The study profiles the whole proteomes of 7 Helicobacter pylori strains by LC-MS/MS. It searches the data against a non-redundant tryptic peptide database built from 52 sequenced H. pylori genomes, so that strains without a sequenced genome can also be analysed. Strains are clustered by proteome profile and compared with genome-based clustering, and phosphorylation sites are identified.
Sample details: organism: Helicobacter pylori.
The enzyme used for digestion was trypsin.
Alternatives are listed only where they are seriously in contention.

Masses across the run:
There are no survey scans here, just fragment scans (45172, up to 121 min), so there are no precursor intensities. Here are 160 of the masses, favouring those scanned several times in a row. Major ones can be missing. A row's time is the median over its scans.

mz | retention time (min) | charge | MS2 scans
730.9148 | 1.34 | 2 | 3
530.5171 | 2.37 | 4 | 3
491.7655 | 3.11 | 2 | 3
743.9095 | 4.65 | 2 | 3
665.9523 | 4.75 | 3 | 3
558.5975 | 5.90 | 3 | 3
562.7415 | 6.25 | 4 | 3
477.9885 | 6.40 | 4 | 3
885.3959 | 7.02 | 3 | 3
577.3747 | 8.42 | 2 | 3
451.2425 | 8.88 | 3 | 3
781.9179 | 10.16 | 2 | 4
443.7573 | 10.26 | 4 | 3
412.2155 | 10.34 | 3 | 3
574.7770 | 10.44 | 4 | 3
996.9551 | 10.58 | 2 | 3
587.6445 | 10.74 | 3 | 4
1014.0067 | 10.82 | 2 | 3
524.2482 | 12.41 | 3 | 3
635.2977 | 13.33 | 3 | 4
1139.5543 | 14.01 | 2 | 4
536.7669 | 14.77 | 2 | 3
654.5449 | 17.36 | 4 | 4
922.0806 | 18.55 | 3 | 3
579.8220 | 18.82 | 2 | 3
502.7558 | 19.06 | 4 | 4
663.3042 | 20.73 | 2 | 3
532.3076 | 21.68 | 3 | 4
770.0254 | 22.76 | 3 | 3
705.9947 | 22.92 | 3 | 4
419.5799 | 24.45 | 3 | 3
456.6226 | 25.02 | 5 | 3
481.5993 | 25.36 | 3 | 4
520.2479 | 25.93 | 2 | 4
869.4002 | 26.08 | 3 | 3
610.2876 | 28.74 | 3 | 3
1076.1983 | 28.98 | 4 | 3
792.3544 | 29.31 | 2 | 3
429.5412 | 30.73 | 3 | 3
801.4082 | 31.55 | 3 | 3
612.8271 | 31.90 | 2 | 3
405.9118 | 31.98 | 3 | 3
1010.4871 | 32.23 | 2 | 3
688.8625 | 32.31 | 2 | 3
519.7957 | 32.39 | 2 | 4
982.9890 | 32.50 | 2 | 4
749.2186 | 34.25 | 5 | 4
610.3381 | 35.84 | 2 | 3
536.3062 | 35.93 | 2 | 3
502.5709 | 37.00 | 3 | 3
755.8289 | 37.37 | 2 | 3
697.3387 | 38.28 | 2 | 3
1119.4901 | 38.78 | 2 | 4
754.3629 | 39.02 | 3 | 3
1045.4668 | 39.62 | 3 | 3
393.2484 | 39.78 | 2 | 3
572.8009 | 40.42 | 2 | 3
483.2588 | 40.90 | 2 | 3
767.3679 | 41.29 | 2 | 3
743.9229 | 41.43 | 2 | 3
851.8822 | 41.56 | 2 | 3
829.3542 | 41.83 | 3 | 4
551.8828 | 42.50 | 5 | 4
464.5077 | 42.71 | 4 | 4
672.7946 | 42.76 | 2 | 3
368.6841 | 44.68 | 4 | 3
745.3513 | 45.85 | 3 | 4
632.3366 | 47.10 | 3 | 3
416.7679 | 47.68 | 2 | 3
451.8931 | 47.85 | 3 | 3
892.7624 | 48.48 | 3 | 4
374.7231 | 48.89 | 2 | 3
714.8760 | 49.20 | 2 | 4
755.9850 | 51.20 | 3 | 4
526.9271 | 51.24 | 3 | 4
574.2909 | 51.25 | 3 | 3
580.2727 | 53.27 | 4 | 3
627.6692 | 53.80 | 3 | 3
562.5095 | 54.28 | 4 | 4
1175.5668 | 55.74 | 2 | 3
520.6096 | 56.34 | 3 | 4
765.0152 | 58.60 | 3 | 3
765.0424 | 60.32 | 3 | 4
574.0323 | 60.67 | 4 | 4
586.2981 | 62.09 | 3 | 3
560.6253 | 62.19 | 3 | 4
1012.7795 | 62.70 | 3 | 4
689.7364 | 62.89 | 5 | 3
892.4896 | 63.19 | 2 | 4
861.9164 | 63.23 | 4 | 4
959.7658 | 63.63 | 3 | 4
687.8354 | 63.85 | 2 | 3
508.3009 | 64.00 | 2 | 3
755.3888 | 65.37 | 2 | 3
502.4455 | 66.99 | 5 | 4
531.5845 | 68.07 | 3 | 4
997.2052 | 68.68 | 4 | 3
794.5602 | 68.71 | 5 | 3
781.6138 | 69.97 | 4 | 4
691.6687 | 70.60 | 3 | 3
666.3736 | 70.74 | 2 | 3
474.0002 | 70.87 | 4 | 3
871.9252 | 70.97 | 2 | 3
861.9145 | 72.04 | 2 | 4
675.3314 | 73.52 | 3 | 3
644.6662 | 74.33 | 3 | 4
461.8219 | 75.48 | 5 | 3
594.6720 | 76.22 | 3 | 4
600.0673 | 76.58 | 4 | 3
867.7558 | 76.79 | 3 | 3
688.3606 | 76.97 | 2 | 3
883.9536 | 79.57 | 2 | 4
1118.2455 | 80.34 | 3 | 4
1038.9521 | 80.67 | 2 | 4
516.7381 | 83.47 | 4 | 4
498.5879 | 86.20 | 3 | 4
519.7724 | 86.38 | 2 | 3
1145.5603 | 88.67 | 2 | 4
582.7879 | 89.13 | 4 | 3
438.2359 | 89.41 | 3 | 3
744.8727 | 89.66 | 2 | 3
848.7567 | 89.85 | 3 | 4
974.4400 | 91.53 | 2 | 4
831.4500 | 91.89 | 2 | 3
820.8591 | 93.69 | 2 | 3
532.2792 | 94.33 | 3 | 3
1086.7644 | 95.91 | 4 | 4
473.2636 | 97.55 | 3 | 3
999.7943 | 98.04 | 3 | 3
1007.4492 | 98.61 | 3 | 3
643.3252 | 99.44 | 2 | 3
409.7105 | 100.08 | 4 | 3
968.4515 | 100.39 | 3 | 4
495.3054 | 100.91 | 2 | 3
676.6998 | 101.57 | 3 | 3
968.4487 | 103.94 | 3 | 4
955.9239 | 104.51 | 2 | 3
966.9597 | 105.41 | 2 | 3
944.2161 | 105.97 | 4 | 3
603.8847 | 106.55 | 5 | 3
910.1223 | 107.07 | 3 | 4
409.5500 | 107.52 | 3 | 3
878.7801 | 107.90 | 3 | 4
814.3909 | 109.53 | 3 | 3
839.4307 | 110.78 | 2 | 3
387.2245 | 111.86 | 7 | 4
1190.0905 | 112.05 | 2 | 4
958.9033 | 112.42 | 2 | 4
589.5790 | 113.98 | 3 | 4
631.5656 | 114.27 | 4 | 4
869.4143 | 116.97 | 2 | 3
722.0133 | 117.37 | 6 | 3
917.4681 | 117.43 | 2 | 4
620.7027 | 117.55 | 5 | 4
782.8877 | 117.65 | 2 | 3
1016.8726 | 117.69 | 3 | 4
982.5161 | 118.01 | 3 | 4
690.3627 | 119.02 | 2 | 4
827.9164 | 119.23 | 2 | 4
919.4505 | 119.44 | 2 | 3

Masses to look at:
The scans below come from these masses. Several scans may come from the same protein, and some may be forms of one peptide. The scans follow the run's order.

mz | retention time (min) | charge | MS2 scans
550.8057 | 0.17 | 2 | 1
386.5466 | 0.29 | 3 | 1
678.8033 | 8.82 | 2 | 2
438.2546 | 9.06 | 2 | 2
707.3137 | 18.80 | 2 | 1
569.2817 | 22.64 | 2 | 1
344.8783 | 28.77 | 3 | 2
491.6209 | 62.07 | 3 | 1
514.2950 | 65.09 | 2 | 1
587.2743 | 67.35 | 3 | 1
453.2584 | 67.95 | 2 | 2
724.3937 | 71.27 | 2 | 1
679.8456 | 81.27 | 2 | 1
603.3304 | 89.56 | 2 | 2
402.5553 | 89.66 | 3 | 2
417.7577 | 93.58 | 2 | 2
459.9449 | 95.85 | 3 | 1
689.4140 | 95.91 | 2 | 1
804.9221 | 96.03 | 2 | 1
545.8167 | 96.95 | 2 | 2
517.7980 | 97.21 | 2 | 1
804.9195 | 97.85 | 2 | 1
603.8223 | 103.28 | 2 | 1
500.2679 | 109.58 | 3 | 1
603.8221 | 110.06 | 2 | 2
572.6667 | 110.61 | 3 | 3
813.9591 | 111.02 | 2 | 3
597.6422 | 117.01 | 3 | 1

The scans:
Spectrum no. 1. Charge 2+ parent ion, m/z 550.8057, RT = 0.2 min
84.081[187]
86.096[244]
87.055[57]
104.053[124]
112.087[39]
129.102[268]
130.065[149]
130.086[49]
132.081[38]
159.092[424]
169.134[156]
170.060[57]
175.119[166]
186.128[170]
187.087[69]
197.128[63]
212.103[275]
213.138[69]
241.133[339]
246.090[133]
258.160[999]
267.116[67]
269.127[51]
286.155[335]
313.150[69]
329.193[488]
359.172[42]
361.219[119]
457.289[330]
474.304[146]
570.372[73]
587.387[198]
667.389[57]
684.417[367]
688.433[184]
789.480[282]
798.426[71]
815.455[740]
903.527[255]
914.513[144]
Peak identities:
- a2, 258.160
- y7, 815.455
- y3, 329.193
- Imm-W, 159.092
- y6, 684.417
- b2, 286.155
- y4, 457.289
- Imm-L/I, 86.096
- Imm-K-NH3, 84.081
- y1, 175.119
- MN internal, 246.090
- Imm-M, 104.053
- y5, 570.372
- y7-NH3, 798.426
- y6-NH3, 667.389
- Imm-N, 87.055
- MNI internal, 359.172
- Imm-R-NH3, 112.087
Peptide candidates:
- WVMNIKPGR - 99%
Likely interfering peptide: VPNTTLISVR, 2+, precursor 550.33. Ions: b2 197.128, y3 361.219, y4 474.304, y5 587.387, y6 688.433, y7 789.480, y8 903.527

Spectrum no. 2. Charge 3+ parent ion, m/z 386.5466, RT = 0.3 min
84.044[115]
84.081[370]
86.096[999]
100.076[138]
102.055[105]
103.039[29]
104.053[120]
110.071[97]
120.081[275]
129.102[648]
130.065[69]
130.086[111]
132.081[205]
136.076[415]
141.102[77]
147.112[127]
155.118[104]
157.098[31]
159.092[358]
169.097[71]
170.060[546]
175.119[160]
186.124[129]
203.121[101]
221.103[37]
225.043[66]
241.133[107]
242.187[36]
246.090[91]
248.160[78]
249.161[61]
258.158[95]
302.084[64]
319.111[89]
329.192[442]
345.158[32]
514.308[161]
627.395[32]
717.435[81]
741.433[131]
Against scan 1, the neutral mass is about 57.02 Da heavier. Recurring here: that scan's y1 and y3. Shifted by that mass: scan 1's y4 to 514.308, y5 to 627.395, y6 to 741.433.
Peak identities:
- Imm-L/I, 86.096
- y3, 329.192
- Imm-W, 159.092
- y4, 514.308
- y1, 175.119
- y6, 741.433
- Imm-M, 104.053
- a2, 258.158
- VMN internal, 345.158
- y5, 627.395
Peptide candidates:
- WVMNIK[Carbamidomethyl]PGR - 90%

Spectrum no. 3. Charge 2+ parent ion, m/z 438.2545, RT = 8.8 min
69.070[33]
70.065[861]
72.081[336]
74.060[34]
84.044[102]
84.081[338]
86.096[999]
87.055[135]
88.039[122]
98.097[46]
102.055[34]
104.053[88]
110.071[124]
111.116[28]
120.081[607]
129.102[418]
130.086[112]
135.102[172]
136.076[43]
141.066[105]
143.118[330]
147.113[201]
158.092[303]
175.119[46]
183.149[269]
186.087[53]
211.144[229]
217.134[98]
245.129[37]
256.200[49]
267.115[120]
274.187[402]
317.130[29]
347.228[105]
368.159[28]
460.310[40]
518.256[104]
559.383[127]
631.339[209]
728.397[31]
Peak identities:
- Imm-L/I, 86.096
- y1-H2O, 129.102
- Imm-K-NH3, 84.081
- Imm-V, 72.081
- a2, 158.092
- y1, 147.113
- a1, 87.055
- y5, 559.383
- y1-NH3, 130.086
- y3, 347.228
- Imm-M, 104.053
- b2, 186.087
- y4, 460.310
- b3, 317.130
Peptide candidates:
- NAMVLSLK - 98%

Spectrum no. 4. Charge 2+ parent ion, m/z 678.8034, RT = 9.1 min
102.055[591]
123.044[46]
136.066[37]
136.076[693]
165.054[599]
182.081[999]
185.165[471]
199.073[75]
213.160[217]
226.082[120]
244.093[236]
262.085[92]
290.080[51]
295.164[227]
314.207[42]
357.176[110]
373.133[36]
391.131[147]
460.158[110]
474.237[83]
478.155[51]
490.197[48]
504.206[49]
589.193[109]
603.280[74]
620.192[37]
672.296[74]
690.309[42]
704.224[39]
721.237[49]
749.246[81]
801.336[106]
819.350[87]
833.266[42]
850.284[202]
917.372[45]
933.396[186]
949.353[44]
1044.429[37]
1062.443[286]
Peak identities:
- y1, 182.081
- Imm-Y, 136.076
- Imm-E, 102.055
- a2, 185.165
- b9, 1062.443
- EN internal, 244.093
- y2, 295.164
- b2, 213.160
- b8, 933.396
- EN-H2O internal, 226.082
- NEI internal, 357.176
- b7-H2O, 801.336
- TC[Carbamidomethyl] internal, 262.085
- b7, 819.350
- b4, 474.237
- b6-H2O, 672.296
- b5, 603.280
- C[Carbamidomethyl]E internal, 290.080
- VTC[Carbamidomethyl]E internal, 490.197
- b3, 314.207
- b6, 690.309
- b9-H2O, 1044.429
- ENE internal, 373.133
Peptide candidates:
- IVTC[Carbamidomethyl]ESENEIY - 99%

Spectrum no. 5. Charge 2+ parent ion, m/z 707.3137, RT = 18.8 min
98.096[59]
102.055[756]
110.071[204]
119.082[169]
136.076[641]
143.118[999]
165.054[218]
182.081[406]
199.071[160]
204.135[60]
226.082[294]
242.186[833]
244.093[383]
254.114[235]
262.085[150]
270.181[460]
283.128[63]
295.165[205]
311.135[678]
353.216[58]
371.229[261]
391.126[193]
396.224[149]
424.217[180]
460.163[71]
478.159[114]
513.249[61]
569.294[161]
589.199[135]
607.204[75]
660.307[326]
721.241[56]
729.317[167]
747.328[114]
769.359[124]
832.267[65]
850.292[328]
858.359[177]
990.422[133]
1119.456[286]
Against scan 4, this peptide measures about 57.02 Da heavier. Shared peaks include scan 4's y1 and y2. Moved by the same mass: that scan's b2 to 270.181, b3 to 371.229, b5 to 660.307, b6 to 747.328, b8 to 990.422.
Peak identities:
- a1, 143.118
- a2, 242.186
- Imm-E, 102.055
- Imm-Y, 136.076
- b2, 270.181
- y1, 182.081
- EN internal, 244.093
- b5, 660.307
- EN-H2O internal, 226.082
- b9, 1119.456
- b3, 371.229
- y2, 295.165
- TC[Carbamidomethyl]E internal, 391.126
- b7-H2O, 858.359
- b6-H2O, 729.317
- TC[Carbamidomethyl] internal, 262.085
- b8, 990.422
- b6, 747.328
- TC[Carbamidomethyl]ES internal, 478.159
- b4-H2O, 513.249
- b3-H2O, 353.216
Peptide candidates:
- [Carbamidomethyl]-IVTC[Carbamidomethyl]ESENEIY - 70%

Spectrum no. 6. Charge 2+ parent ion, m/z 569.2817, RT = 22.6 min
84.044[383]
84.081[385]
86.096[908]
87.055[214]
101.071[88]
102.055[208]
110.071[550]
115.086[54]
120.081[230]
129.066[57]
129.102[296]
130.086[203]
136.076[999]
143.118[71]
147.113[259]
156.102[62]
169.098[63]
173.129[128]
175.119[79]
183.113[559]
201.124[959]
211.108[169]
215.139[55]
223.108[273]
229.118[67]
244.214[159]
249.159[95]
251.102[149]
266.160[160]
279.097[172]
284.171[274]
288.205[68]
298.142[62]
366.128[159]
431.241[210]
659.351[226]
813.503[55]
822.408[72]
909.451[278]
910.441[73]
Peak identities:
- Imm-Y, 136.076
- a2, 201.124
- Imm-L/I, 86.096
- Imm-H, 110.071
- Imm-K-NH3, 84.081
- Imm-E-H2O, 84.044
- y1-H2O, 129.102
- y7, 909.451
- y2, 284.171
- SY-CO internal, 223.108
- y1, 147.113
- Imm-F, 120.081
- y5, 659.351
- y3, 431.241
- a1, 102.055
- y1-NH3, 130.086
- YD internal, 279.097
- b2-H2O, 211.108
- y2-H2O, 266.160
- SYD internal, 366.128
- SY internal, 251.102
- y6, 822.408
- b2, 229.118
- b3-H2O, 298.142
Peptide candidates:
- EVSYDLFHK - 99%

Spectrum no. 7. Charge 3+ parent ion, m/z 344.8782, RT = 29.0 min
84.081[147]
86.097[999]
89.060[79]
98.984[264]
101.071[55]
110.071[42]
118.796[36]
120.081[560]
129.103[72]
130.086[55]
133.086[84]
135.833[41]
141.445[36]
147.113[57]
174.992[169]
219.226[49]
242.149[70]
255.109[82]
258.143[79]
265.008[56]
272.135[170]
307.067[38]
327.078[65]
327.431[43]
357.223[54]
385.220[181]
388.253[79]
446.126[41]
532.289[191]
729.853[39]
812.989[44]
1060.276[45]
Peak identities:
- Imm-L/I, 86.097
- Imm-F, 120.081
- b4, 532.289
- b3, 385.220
- b2, 272.135
- Imm-K-NH3, 84.081
- b2-NH3, 255.109
- y2-NH3, 258.143
- y3, 388.253
- y1-H2O, 129.103
- LQ internal, 242.149
- y1, 147.113
- Imm-Q, 101.071
- y1-NH3, 130.086
- a3, 357.223
Peptide candidates:
- DRIFLLQK - 98%

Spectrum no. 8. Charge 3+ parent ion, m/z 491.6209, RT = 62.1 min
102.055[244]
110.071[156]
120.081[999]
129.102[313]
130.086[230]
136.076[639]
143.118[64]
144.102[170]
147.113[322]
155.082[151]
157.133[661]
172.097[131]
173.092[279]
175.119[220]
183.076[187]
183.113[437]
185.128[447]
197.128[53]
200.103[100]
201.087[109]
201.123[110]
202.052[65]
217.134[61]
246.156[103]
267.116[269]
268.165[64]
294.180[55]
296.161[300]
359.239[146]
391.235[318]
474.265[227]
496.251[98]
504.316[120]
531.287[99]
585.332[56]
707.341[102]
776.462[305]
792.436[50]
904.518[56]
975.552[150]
Peak identities:
- Imm-F, 120.081
- AL-CO internal, 157.133
- AL internal, 185.128
- y1, 147.113
- y3, 391.235
- y1-H2O, 129.102
- y6, 776.462
- b3-H2O, 296.161
- a2, 173.092
- a1, 102.055
- y1-NH3, 130.086
- b2-H2O, 183.076
- y8, 975.552
- y4, 504.316
- b2, 201.087
- AQ internal, 200.103
- y7, 904.518
- y2, 294.180
Peptide candidates:
- EALALAQSK[Carbamidomethyl]LPFK - 75%

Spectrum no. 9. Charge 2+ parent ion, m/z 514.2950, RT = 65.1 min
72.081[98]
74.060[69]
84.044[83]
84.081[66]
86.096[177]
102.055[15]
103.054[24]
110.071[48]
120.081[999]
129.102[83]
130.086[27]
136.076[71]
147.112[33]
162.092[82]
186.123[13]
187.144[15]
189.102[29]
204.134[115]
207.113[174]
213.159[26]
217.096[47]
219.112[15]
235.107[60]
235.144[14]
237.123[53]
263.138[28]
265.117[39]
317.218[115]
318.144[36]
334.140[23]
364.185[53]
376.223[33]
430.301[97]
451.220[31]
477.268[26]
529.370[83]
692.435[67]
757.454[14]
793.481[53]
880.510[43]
Peak identities:
- Imm-F, 120.081
- Imm-L/I, 86.096
- a2, 207.113
- y2, 204.134
- y3, 317.218
- Imm-V, 72.081
- y4, 430.301
- y5, 529.370
- y1-H2O, 129.102
- Imm-Y, 136.076
- Imm-T, 74.060
- y6, 692.435
- Imm-K-NH3, 84.081
- b2, 235.107
- TYV internal, 364.185
- y7, 793.481
- TY-CO internal, 237.123
- b2-H2O, 217.096
- y8, 880.510
- TY internal, 265.117
- b3-H2O, 318.144
- y1, 147.112
- YVI internal, 376.223
- STYV internal, 451.220
- YV internal, 263.138
- y1-NH3, 130.086
- TYVI internal, 477.268
- VI internal, 213.159
- YV-CO internal, 235.144
- y2-H2O, 186.123
Peptide candidates:
- FSTYVILGK - 99%

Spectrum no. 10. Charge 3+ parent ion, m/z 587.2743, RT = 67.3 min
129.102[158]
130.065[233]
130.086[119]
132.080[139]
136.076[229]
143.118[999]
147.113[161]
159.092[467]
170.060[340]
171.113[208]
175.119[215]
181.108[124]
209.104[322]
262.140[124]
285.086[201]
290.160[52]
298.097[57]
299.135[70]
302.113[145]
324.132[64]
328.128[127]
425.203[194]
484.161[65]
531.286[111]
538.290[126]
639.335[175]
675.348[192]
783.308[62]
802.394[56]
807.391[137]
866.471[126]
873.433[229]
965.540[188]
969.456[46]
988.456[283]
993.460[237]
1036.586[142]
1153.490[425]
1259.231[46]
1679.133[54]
Peak identities: nothing assigned
Peptide candidates: no peptide assigned

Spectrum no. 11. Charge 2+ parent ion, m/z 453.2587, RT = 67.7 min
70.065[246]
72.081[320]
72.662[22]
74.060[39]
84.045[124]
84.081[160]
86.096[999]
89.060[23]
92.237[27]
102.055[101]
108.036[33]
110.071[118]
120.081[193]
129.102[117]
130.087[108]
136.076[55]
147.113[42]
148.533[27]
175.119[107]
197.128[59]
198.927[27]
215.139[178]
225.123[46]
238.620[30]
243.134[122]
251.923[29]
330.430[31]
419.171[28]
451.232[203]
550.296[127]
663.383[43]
Peak identities:
- Imm-L/I, 86.096
- Imm-V, 72.081
- y3, 451.232
- Imm-F, 120.081
- a2, 215.139
- y4, 550.296
- Imm-E-H2O, 84.045
- b2, 243.134
- y1, 175.119
- a1, 102.055
- b2-H2O, 225.123
- y5, 663.383
Peptide candidates:
- ELLVFER - 95%

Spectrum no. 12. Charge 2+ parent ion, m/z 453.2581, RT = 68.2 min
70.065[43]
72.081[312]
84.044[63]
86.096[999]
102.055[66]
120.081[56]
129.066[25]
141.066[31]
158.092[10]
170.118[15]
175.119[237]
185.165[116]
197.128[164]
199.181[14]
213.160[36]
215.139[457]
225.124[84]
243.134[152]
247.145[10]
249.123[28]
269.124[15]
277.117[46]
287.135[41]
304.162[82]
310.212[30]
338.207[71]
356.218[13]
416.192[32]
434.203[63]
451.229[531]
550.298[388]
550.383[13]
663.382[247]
Same precursor as scan 11. Shared peaks include scan 11's b2, y1, y3, y4 and y5.
Peak identities:
- Imm-L/I, 86.096
- y3, 451.229
- a2, 215.139
- y4, 550.298
- Imm-V, 72.081
- y5, 663.382
- y1, 175.119
- b2, 243.134
- LV-CO internal, 185.165
- b2-H2O, 225.124
- y2, 304.162
- b3-H2O, 338.207
- a1, 102.055
- Imm-E-H2O, 84.044
- y3-NH3, 434.203
- Imm-F, 120.081
- FE internal, 277.117
- y2-NH3, 287.135
- LV internal, 213.160
- FE-CO internal, 249.123
- b3, 356.218
- VF internal, 247.145
- y1-NH3, 158.092
Peptide candidates:
- ELLVFER - 99%

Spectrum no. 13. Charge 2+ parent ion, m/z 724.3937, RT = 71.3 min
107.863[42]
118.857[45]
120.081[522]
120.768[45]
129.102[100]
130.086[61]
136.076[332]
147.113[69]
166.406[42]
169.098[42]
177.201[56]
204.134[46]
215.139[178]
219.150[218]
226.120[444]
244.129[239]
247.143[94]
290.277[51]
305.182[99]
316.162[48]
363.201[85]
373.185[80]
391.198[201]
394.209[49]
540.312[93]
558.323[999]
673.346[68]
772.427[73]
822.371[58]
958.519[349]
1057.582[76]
Peak identities:
- y6, 558.323
- Imm-F, 120.081
- b3-H2O, 226.120
- y10, 958.519
- b3, 244.129
- VF-CO internal, 219.150
- b4, 391.198
- y1-H2O, 129.102
- y3, 305.182
- VF internal, 247.143
- y6-H2O, 540.312
- a4, 363.201
- b4-H2O, 373.185
- y11, 1057.582
- y1, 147.113
- y7, 673.346
- y1-NH3, 130.086
Peptide candidates:
- GSVFVSVVDPGVGTK - 99%

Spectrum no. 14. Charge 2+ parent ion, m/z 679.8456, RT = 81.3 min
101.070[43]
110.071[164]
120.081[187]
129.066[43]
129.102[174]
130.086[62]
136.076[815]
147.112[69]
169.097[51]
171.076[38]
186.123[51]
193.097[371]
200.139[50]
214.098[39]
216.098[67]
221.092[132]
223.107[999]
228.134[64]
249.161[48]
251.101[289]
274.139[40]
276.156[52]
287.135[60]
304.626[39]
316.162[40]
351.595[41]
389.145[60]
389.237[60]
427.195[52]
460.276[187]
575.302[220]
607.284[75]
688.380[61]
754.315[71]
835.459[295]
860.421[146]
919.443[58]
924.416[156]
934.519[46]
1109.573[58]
Peak identities:
- a2, 223.107
- Imm-Y, 136.076
- y7, 835.459
- b2, 251.101
- y5, 575.302
- y4, 460.276
- Imm-F, 120.081
- y1-H2O, 129.102
- y1, 147.112
- y1-NH3, 130.086
- y6, 688.380
- y3, 389.237
- y2, 276.156
- y8, 934.519
- SSV internal, 274.139
Peptide candidates:
- SYSSVFIN[Deamidated]ALEK - 99%

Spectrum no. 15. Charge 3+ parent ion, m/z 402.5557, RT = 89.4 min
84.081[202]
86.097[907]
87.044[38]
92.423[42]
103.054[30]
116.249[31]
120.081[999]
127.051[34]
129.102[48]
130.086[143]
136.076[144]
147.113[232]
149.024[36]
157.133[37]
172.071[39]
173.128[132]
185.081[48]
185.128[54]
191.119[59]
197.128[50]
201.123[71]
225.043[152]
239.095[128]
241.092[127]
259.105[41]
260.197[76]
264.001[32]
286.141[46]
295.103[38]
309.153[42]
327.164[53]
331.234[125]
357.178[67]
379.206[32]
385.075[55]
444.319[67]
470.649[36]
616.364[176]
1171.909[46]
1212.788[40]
Peak identities:
- Imm-F, 120.081
- Imm-L/I, 86.097
- y1, 147.113
- Imm-K-NH3, 84.081
- y6, 616.364
- y1-NH3, 130.086
- SI-CO internal, 173.128
- b3-H2O, 241.092
- y3, 331.234
- y2, 260.197
- SI internal, 201.123
- y4, 444.319
- GDIA internal, 357.178
- IA internal, 185.128
- y1-H2O, 129.102
- GDI internal, 286.141
- b3, 259.105
- b2, 172.071
- IA-CO internal, 157.133
Peptide candidates:
- GNSIAFGDIAIK - 99%

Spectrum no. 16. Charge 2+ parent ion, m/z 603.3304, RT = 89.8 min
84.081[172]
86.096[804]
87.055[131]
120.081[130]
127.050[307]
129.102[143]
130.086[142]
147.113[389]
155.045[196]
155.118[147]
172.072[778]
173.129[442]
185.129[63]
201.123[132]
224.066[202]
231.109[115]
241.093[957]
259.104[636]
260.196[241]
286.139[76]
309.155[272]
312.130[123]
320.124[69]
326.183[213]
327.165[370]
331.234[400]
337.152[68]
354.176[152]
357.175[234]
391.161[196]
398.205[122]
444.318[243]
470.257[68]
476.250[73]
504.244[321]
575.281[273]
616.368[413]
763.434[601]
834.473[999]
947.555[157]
The same neutral mass as scan 15, in a different charge state and at about the same time. Shared peaks include that scan's b2, b3, y1, y2, y3, y4 and y6.
Peak identities:
- y8, 834.473
- b3-H2O, 241.093
- Imm-L/I, 86.096
- b2, 172.072
- b3, 259.104
- y7, 763.434
- SI-CO internal, 173.129
- y6, 616.368
- y3, 331.234
- y1, 147.113
- y4, 444.318
- y2, 260.196
- GDIA internal, 357.175
- b2-NH3, 155.045
- AFGD internal, 391.161
- Imm-K-NH3, 84.081
- y9, 947.555
- b4-H2O, 354.176
- y1-H2O, 129.102
- y1-NH3, 130.086
- SI internal, 201.123
- Imm-N, 87.055
- Imm-F, 120.081
- a3, 231.109
- GDI internal, 286.139
- FGD internal, 320.124
- IA internal, 185.129
Peptide candidates:
- GNSIAFGDIAIK - 99%

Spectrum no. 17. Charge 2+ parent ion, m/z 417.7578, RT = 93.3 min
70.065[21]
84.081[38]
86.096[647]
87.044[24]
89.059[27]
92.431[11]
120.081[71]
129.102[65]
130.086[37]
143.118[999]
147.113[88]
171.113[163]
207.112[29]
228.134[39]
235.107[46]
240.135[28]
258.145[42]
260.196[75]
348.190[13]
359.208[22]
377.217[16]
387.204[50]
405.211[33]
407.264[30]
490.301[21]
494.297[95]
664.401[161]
Peak identities:
- a2, 143.118
- Imm-L/I, 86.096
- b2, 171.113
- y6, 664.401
- y4, 494.297
- y1, 147.113
- y2, 260.196
- Imm-F, 120.081
- y1-H2O, 129.102
- SF internal, 235.107
- GIS internal, 258.145
- b3, 228.134
- Imm-K-NH3, 84.081
- y1-NH3, 130.086
- GISF internal, 405.211
- y3, 407.264
- SF-CO internal, 207.112
- GIS-H2O internal, 240.135
- ISF internal, 348.190
Peptide candidates:
- GLGISFLK - 99%

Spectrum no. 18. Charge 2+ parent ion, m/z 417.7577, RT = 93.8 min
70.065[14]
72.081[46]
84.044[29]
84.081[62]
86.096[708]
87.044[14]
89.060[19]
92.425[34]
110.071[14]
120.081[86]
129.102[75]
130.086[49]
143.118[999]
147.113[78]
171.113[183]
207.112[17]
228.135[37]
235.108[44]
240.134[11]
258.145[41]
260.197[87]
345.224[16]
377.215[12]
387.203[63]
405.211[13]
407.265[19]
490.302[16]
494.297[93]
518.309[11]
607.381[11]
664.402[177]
Same precursor as scan 17. Recurring here: that scan's b2, b3, y1, y2, y3, y4 and y6.
Peak identities:
- a2, 143.118
- Imm-L/I, 86.096
- b2, 171.113
- y6, 664.402
- y4, 494.297
- y2, 260.197
- Imm-F, 120.081
- y1, 147.113
- y1-H2O, 129.102
- Imm-K-NH3, 84.081
- y1-NH3, 130.086
- SF internal, 235.108
- GIS internal, 258.145
- b3, 228.135
- y3, 407.265
- SF-CO internal, 207.112
- GISF internal, 405.211
- GIS-H2O internal, 240.134
- y5, 607.381
Peptide candidates:
- GLGISFLK - 99%

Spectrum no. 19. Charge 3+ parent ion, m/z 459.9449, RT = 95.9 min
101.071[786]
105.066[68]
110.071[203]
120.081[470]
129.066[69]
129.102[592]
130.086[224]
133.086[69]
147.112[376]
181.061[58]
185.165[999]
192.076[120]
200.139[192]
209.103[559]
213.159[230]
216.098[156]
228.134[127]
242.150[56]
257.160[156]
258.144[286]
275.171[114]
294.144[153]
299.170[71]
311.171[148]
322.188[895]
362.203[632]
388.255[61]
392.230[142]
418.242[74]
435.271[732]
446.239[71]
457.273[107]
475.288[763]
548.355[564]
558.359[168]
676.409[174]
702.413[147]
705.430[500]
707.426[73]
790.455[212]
Peak identities:
- b3, 322.188
- Imm-Q, 101.071
- y4, 475.288
- b4, 435.271
- y3, 362.203
- y1-H2O, 129.102
- b5, 548.355
- b2, 209.103
- y1, 147.112
- y2-NH3, 258.144
- y1-NH3, 130.086
- b7, 790.455
- Imm-H, 110.071
- NI-CO internal, 200.139
- b6, 676.409
- SQ internal, 216.098
- y2-H2O, 257.160
- y6, 702.413
- NI internal, 228.134
- y2, 275.171
- y4-H2O, 457.273
- LQ internal, 242.150
Peptide candidates:
- AHLLLQNILSQK - 99%

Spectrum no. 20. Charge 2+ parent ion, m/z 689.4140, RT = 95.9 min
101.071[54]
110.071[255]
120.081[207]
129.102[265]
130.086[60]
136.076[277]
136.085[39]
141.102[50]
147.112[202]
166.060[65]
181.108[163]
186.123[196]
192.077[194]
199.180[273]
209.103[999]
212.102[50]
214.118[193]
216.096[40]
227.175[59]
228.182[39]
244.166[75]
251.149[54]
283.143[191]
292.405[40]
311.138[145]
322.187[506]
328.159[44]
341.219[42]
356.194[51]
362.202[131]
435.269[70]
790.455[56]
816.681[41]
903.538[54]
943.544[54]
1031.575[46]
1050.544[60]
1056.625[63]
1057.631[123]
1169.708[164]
Same neutral mass as scan 19, at another charge and at about the same time. Shared peaks include scan 19's b2, b3, b4, b7, y1 and y3.
Peak identities:
- b2, 209.103
- b3, 322.187
- LL-CO internal, 199.180
- y1-H2O, 129.102
- Imm-H, 110.071
- y1, 147.112
- y10, 1169.708
- a2, 181.108
- y3, 362.202
- b4, 435.269
- y9, 1056.625
- y1-NH3, 130.086
- LL internal, 227.175
- b7, 790.455
- Imm-Q, 101.071
- y8, 943.544
- HL internal, 251.149
- b8, 903.538
- LQN internal, 356.194
- NIL internal, 341.219
- SQ internal, 216.096
Peptide candidates:
- AHLLLQNILSQK - 99%

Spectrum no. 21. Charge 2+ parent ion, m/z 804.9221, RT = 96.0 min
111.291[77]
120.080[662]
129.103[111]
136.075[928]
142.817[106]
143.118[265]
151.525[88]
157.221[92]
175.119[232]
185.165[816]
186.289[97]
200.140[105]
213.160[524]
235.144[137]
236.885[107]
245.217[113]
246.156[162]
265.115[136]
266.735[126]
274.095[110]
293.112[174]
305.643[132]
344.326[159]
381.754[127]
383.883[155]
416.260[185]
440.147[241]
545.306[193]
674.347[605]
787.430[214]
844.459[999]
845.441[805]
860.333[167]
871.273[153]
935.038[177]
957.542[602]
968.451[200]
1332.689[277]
Peak identities:
- y8, 844.459
- Imm-Y, 136.075
- a2, 185.165
- y6, 674.347
- y9, 957.542
- b2, 213.160
- y12-CH4SO, 1332.689
- YEM[Oxidation] internal, 440.147
- y1, 175.119
- y7, 787.430
- y5, 545.306
- y4, 416.260
- YE internal, 293.112
- y2, 246.156
Peptide candidates:
- IVYEM[Oxidation]LGIEEGLAR - 99%

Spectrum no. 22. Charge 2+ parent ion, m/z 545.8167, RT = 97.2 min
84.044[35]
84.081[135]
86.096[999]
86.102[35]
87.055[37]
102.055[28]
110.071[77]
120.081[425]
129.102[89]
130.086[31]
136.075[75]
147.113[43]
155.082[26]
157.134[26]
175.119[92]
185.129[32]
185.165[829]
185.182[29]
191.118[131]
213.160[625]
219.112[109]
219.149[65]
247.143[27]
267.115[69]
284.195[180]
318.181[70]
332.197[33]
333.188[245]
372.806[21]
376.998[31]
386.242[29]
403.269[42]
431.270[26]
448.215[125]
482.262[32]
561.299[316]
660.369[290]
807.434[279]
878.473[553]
Peak identities:
- Imm-L/I, 86.096
- a2, 185.165
- b2, 213.160
- y8, 878.473
- Imm-F, 120.081
- y5, 561.299
- y6, 660.369
- y7, 807.434
- y3, 333.188
- b3, 284.195
- AF-CO internal, 191.118
- y4, 448.215
- AF internal, 219.112
- y1, 175.119
- AFV internal, 318.181
- FV-CO internal, 219.149
- a4, 403.269
- LAF internal, 332.197
- LA internal, 185.129
- FV internal, 247.143
- LA-CO internal, 157.134
- b4, 431.270
Peptide candidates:
- VLAFVLDASR - 99%

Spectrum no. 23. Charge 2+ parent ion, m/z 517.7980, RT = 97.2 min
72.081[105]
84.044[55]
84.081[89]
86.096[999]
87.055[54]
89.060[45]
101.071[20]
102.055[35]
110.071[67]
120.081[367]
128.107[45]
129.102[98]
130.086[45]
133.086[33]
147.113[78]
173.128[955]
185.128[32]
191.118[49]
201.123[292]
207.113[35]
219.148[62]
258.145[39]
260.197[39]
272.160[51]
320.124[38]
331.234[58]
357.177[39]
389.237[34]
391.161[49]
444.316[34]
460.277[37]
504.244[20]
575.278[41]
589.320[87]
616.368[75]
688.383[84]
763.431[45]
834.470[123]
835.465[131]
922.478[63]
Against scan 15, the neutral mass is about 171.06 Da lighter. Shared peaks include that scan's y1, y2, y3, y4 and y6.
Peak identities:
- Imm-L/I, 86.096
- a2, 173.128
- Imm-F, 120.081
- b2, 201.123
- y8, 834.470
- y1-H2O, 129.102
- Imm-K-NH3, 84.081
- y1, 147.113
- y6, 616.368
- y3, 331.234
- b3, 272.160
- AFGD internal, 391.161
- y7, 763.431
- y1-NH3, 130.086
- GDIA internal, 357.177
- y2, 260.197
- FGD internal, 320.124
- y4, 444.316
- IA internal, 185.128
Peptide candidates:
- SIAFGDIAIK - 99%

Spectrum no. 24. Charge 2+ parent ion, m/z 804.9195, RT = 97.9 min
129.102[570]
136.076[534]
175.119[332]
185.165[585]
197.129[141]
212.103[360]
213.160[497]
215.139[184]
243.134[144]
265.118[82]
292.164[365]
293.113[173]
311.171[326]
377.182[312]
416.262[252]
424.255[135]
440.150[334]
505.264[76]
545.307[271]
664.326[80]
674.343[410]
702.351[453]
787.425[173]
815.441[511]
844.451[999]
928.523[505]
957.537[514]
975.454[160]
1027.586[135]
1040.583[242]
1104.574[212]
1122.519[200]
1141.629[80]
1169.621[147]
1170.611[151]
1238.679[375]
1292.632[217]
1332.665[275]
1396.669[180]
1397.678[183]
Same precursor as scan 21, but 2 min later. The peaks in common include that scan's b2, y1, y4, y5, y6, y7, y8 and y9.
Peak identities:
- y8, 844.451
- a2, 185.165
- Imm-Y, 136.076
- y9, 957.537
- b2, 213.160
- y6, 674.343
- YEM[Oxidation] internal, 440.150
- y1, 175.119
- y5, 545.307
- y4, 416.262
- y10, 1104.574
- y12 isotope, 1397.678
- y12, 1396.669
- YE internal, 293.113
- y7, 787.425
- y11-CH4SO, 1169.621
- YE-CO internal, 265.118
- b4, 505.264
Peptide candidates:
- IVYEM[Oxidation]LGIEEGLAR - 99%
Likely interfering peptide: ELEPNVILGANGIDR, 2+, precursor 805.43. Ions: b2 243.134, y7 702.351, y8 815.441, y9 928.523, y10 1027.586, y11 1141.629, y12 1238.679

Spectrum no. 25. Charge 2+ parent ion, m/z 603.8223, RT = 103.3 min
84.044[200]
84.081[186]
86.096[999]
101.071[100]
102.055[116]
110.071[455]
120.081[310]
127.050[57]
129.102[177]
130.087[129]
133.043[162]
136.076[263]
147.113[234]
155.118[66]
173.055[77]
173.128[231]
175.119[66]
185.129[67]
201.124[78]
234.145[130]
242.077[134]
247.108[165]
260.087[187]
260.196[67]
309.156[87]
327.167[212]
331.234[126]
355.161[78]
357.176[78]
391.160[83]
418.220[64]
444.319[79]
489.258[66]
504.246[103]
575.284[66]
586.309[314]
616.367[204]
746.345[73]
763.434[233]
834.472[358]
Against scan 16, the neutral mass is about 0.98 Da heavier. The peaks in common include scan 16's y1, y2, y3, y4, y6, y7 and y8. Moved by the same mass: that scan's b2 to 173.055, b3 to 260.087.
Peak identities:
- Imm-L/I, 86.096
- y8, 834.472
- Imm-F, 120.081
- y1, 147.113
- y7, 763.434
- SI-CO internal, 173.128
- y6, 616.367
- b3, 260.087
- Imm-K-NH3, 84.081
- y1-H2O, 129.102
- b3-H2O, 242.077
- y1-NH3, 130.087
- y3, 331.234
- AFGD internal, 391.160
- y4, 444.319
- SI internal, 201.124
- GDIA internal, 357.176
- b4-H2O, 355.161
- b2, 173.055
- y2, 260.196
- IA internal, 185.129
Peptide candidates:
- GN[Deamidated]SIAFGDIAIK - 98%

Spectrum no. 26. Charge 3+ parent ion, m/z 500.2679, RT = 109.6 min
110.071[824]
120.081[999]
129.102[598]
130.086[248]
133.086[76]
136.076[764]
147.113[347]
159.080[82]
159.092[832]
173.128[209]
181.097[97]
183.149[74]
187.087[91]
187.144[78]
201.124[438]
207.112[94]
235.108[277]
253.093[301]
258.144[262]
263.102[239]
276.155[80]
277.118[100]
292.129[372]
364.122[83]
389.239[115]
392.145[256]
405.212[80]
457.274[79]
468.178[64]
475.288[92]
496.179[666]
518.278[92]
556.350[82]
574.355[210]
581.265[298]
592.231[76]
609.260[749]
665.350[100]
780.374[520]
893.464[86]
Peak identities: nothing assigned
Peptide candidates: unknown
Seems to contain ions of: HDENLLDFELEK, 3+, precursor 501.24. Ions: y1 147.113, b2 253.093, y2 276.155, y3 389.239, b4 496.179, b5 609.260, y5 665.350, y6 780.374, y7 893.464

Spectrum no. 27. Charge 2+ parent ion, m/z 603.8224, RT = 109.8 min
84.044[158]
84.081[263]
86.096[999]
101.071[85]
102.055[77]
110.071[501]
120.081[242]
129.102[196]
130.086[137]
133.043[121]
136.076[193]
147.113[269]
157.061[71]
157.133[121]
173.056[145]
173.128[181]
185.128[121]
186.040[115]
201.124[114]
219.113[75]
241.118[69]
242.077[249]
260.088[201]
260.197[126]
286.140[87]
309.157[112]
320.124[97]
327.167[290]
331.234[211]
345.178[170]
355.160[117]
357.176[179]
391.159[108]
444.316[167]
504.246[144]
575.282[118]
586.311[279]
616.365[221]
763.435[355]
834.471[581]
The same precursor as scan 25, but 7 min later. Shared peaks include scan 25's b3, y1, y2, y3, y4, y6, y7 and y8.
Peak identities:
- Imm-L/I, 86.096
- y8, 834.471
- y7, 763.435
- y1, 147.113
- Imm-K-NH3, 84.081
- b3-H2O, 242.077
- Imm-F, 120.081
- y6, 616.365
- y3, 331.234
- b3, 260.088
- y1-H2O, 129.102
- SI-CO internal, 173.128
- GDIA internal, 357.176
- y4, 444.316
- b2, 173.056
- y1-NH3, 130.086
- y2, 260.197
- IA internal, 185.128
- IA-CO internal, 157.133
- b4-H2O, 355.160
- SI internal, 201.124
- AFGD internal, 391.159
- FGD internal, 320.124
- GDI internal, 286.140
- AF internal, 219.113
Peptide candidates:
- GN[Deamidated]SIAFGDIAIK - 98%

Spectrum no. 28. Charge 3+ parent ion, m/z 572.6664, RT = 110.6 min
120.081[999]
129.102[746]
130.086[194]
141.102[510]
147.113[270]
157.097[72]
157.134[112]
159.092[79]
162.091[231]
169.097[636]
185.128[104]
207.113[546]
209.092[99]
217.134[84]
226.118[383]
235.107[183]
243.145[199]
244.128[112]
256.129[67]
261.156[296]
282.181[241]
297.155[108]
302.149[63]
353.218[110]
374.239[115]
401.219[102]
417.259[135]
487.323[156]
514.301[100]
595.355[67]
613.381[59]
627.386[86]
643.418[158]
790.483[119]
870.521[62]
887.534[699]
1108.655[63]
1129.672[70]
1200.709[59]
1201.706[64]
Peak identities:
- Imm-F, 120.081
- y1-H2O, 129.102
- y8, 887.534
- PA internal, 169.097
- a2, 207.113
- PA-CO internal, 141.102
- y2, 261.156
- y1, 147.113
- PAL internal, 282.181
- y2-H2O, 243.145
- y1-NH3, 130.086
- b2, 235.107
- y6, 643.418
- y4, 487.323
- y7, 790.483
- y3, 374.239
- AL-CO internal, 157.134
- y2-NH3, 244.128
- PALA internal, 353.218
- AL internal, 185.128
- PFGV internal, 401.219
- PFGVL internal, 514.301
- PFGVLL internal, 627.386
- GV internal, 157.097
- y10, 1129.672
- SPA internal, 256.129
- PALANK internal, 595.355
- y11 isotope, 1201.706
- PFG internal, 302.149
- y11, 1200.709
Peptide candidates:
- FSPALANKPFGVLLNK - 99%

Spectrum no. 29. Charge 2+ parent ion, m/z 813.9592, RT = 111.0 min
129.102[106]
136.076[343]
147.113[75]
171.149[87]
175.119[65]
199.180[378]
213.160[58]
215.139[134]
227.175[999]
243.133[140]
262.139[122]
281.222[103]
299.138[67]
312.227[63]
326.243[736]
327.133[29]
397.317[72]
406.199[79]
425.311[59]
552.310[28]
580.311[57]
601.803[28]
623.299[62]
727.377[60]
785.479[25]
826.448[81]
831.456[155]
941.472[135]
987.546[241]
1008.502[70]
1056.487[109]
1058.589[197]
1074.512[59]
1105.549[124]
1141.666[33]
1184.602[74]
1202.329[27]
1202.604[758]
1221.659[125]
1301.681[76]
Peak identities:
- b2, 227.175
- y11, 1202.604
- b3, 326.243
- a2, 199.180
- y10, 1105.549
- y2, 262.139
- y1-H2O, 129.102
- y12, 1301.681
- y1, 147.113
- y11-H2O, 1184.602
- a4, 397.317
- y9, 1008.502
- IVV internal, 312.227
- y5, 623.299
- b4, 425.311
- IV internal, 213.160
- PPGTQV internal, 580.311
- y11++, 601.803
Peptide candidates:
- IIVVPPGTQVFVDDK - 99%

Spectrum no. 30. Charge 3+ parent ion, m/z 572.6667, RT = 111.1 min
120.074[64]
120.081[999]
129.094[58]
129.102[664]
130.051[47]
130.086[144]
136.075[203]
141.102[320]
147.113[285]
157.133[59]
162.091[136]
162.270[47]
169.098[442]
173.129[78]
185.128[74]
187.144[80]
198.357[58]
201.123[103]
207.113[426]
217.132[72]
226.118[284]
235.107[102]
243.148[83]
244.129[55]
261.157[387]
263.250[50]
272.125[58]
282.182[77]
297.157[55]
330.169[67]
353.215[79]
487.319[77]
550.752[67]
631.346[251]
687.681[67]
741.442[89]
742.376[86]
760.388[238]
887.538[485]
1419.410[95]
Same precursor as scan 28. Shared peaks include scan 28's b2, y1, y2, y4 and y8.
Peak identities:
- Imm-F, 120.081
- y1-H2O, 129.102
- y8, 887.538
- PA internal, 169.098
- a2, 207.113
- y2, 261.157
- PA-CO internal, 141.102
- y1, 147.113
- y1-NH3, 130.086
- b2, 235.107
- y14++, 741.442
- PALA internal, 353.215
- PAL internal, 282.182
- y4, 487.319
- AL internal, 185.128
- AL-CO internal, 157.133
- y2-NH3, 244.129
Peptide candidates:
- FSPALANKPFGVLLNK - 90%

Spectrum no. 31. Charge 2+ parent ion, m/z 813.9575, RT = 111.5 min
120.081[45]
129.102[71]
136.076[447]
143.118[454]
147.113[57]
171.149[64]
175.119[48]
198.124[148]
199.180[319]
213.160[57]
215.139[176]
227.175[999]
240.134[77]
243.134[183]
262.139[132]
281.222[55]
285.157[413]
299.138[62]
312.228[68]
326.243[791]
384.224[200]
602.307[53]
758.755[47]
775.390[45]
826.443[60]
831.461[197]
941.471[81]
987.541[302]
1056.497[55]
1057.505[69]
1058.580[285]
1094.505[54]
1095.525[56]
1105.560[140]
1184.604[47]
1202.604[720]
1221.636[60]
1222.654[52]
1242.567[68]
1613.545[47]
Same precursor as scan 29. Shared peaks include scan 29's b2, b3, y1, y2, y10 and y11.
Peak identities:
- b2, 227.175
- b3, 326.243
- y11, 1202.604
- a2, 199.180
- y10, 1105.560
- y2, 262.139
- y1-H2O, 129.102
- IVV internal, 312.228
- IV internal, 213.160
- y1, 147.113
- Imm-F, 120.081
Peptide candidates:
- IIVVPPGTQVFVDDK - 90%

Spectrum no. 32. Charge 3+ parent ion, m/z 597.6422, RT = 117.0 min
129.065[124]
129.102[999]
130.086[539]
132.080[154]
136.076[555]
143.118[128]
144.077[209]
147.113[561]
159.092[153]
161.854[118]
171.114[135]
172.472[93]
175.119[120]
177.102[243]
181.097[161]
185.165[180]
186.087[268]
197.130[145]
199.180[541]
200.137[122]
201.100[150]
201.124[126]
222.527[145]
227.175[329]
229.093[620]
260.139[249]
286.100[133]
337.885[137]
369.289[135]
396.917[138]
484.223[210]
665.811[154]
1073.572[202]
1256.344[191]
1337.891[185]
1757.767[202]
Peak identities: nothing assigned
Peptide candidates: no reliable match

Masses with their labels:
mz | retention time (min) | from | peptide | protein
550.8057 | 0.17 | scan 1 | WVMNIKPGR | rplP
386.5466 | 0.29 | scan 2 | WVMNIK[Carbamidomethyl]PGR | rplP
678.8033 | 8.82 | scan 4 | IVTC[Carbamidomethyl]ESENEIY | rplP
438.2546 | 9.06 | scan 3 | NAMVLSLK | flgI
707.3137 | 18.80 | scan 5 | [Carbamidomethyl]-IVTC[Carbamidomethyl]ESENEIY (uncertain) | rplP, if the peptide is right
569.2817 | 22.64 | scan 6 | EVSYDLFHK | flgI
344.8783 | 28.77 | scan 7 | DRIFLLQK | trmB
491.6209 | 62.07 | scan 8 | EALALAQSK[Carbamidomethyl]LPFK (uncertain) | rplP, if the peptide is right
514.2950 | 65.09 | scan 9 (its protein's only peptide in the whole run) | FSTYVILGK | panD (rests on one peptide)
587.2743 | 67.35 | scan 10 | no label | -
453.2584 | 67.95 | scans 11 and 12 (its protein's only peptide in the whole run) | ELLVFER | Nitrilase (A0A1A9HE89) (rests on one peptide)
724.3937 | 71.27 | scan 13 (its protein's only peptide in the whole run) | GSVFVSVVDPGVGTK | S-adenosyl-l-methionine hydroxide adenosyltransferase family protein (A0AAE7APB3) (rests on one peptide)
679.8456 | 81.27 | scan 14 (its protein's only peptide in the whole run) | SYSSVFIN[Deamidated]ALEK | 3'-5' exonuclease (A0ABD7CCB3) (rests on one peptide)
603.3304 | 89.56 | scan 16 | GNSIAFGDIAIK | rplP
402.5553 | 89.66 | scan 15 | GNSIAFGDIAIK | rplP
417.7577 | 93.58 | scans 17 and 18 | GLGISFLK | obgE
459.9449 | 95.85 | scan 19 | AHLLLQNILSQK | trmB
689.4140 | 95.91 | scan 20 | AHLLLQNILSQK | trmB
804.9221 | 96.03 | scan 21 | IVYEM[Oxidation]LGIEEGLAR | rplP
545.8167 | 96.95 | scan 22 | VLAFVLDASR | obgE
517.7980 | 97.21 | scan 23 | SIAFGDIAIK | rplP
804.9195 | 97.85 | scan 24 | IVYEM[Oxidation]LGIEEGLAR | rplP
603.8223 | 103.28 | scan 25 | GN[Deamidated]SIAFGDIAIK | rplP
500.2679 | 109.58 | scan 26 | no label | -
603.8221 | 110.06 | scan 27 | GN[Deamidated]SIAFGDIAIK | rplP
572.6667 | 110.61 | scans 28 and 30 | FSPALANKPFGVLLNK | obgE
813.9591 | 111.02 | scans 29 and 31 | IIVVPPGTQVFVDDK | obgE
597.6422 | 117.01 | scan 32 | no label | -

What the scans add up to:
- Scans 1, 2, 4, 15, 16, 21, 23, 24, 25 and 27: 5 peptides of Large ribosomal subunit protein uL16 (rplP, P56041). These scans cover residues 24-35, 93-115 and 131-141 of its 141 residues. Scans 5 and 8 may belong here too.
- Scans 3 and 6: 2 peptides of Flagellar P-ring protein (flgI, A0AAE7PE98). These scans cover residues 161-177 of its 342 residues.
- Scans 7, 19 and 20: 2 peptides of tRNA (guanine-N(7)-)-methyltransferase (trmB, O25443). These scans cover residues 45-52 and 379-390 of its 393 residues.
- Scans 17, 18, 22, 28, 29, 30 and 31: 4 peptides of GTPase Obg (obgE, A0AAE7TS67). These scans cover residues 86-100, 223-230, 237-246 and 265-280 of its 360 residues.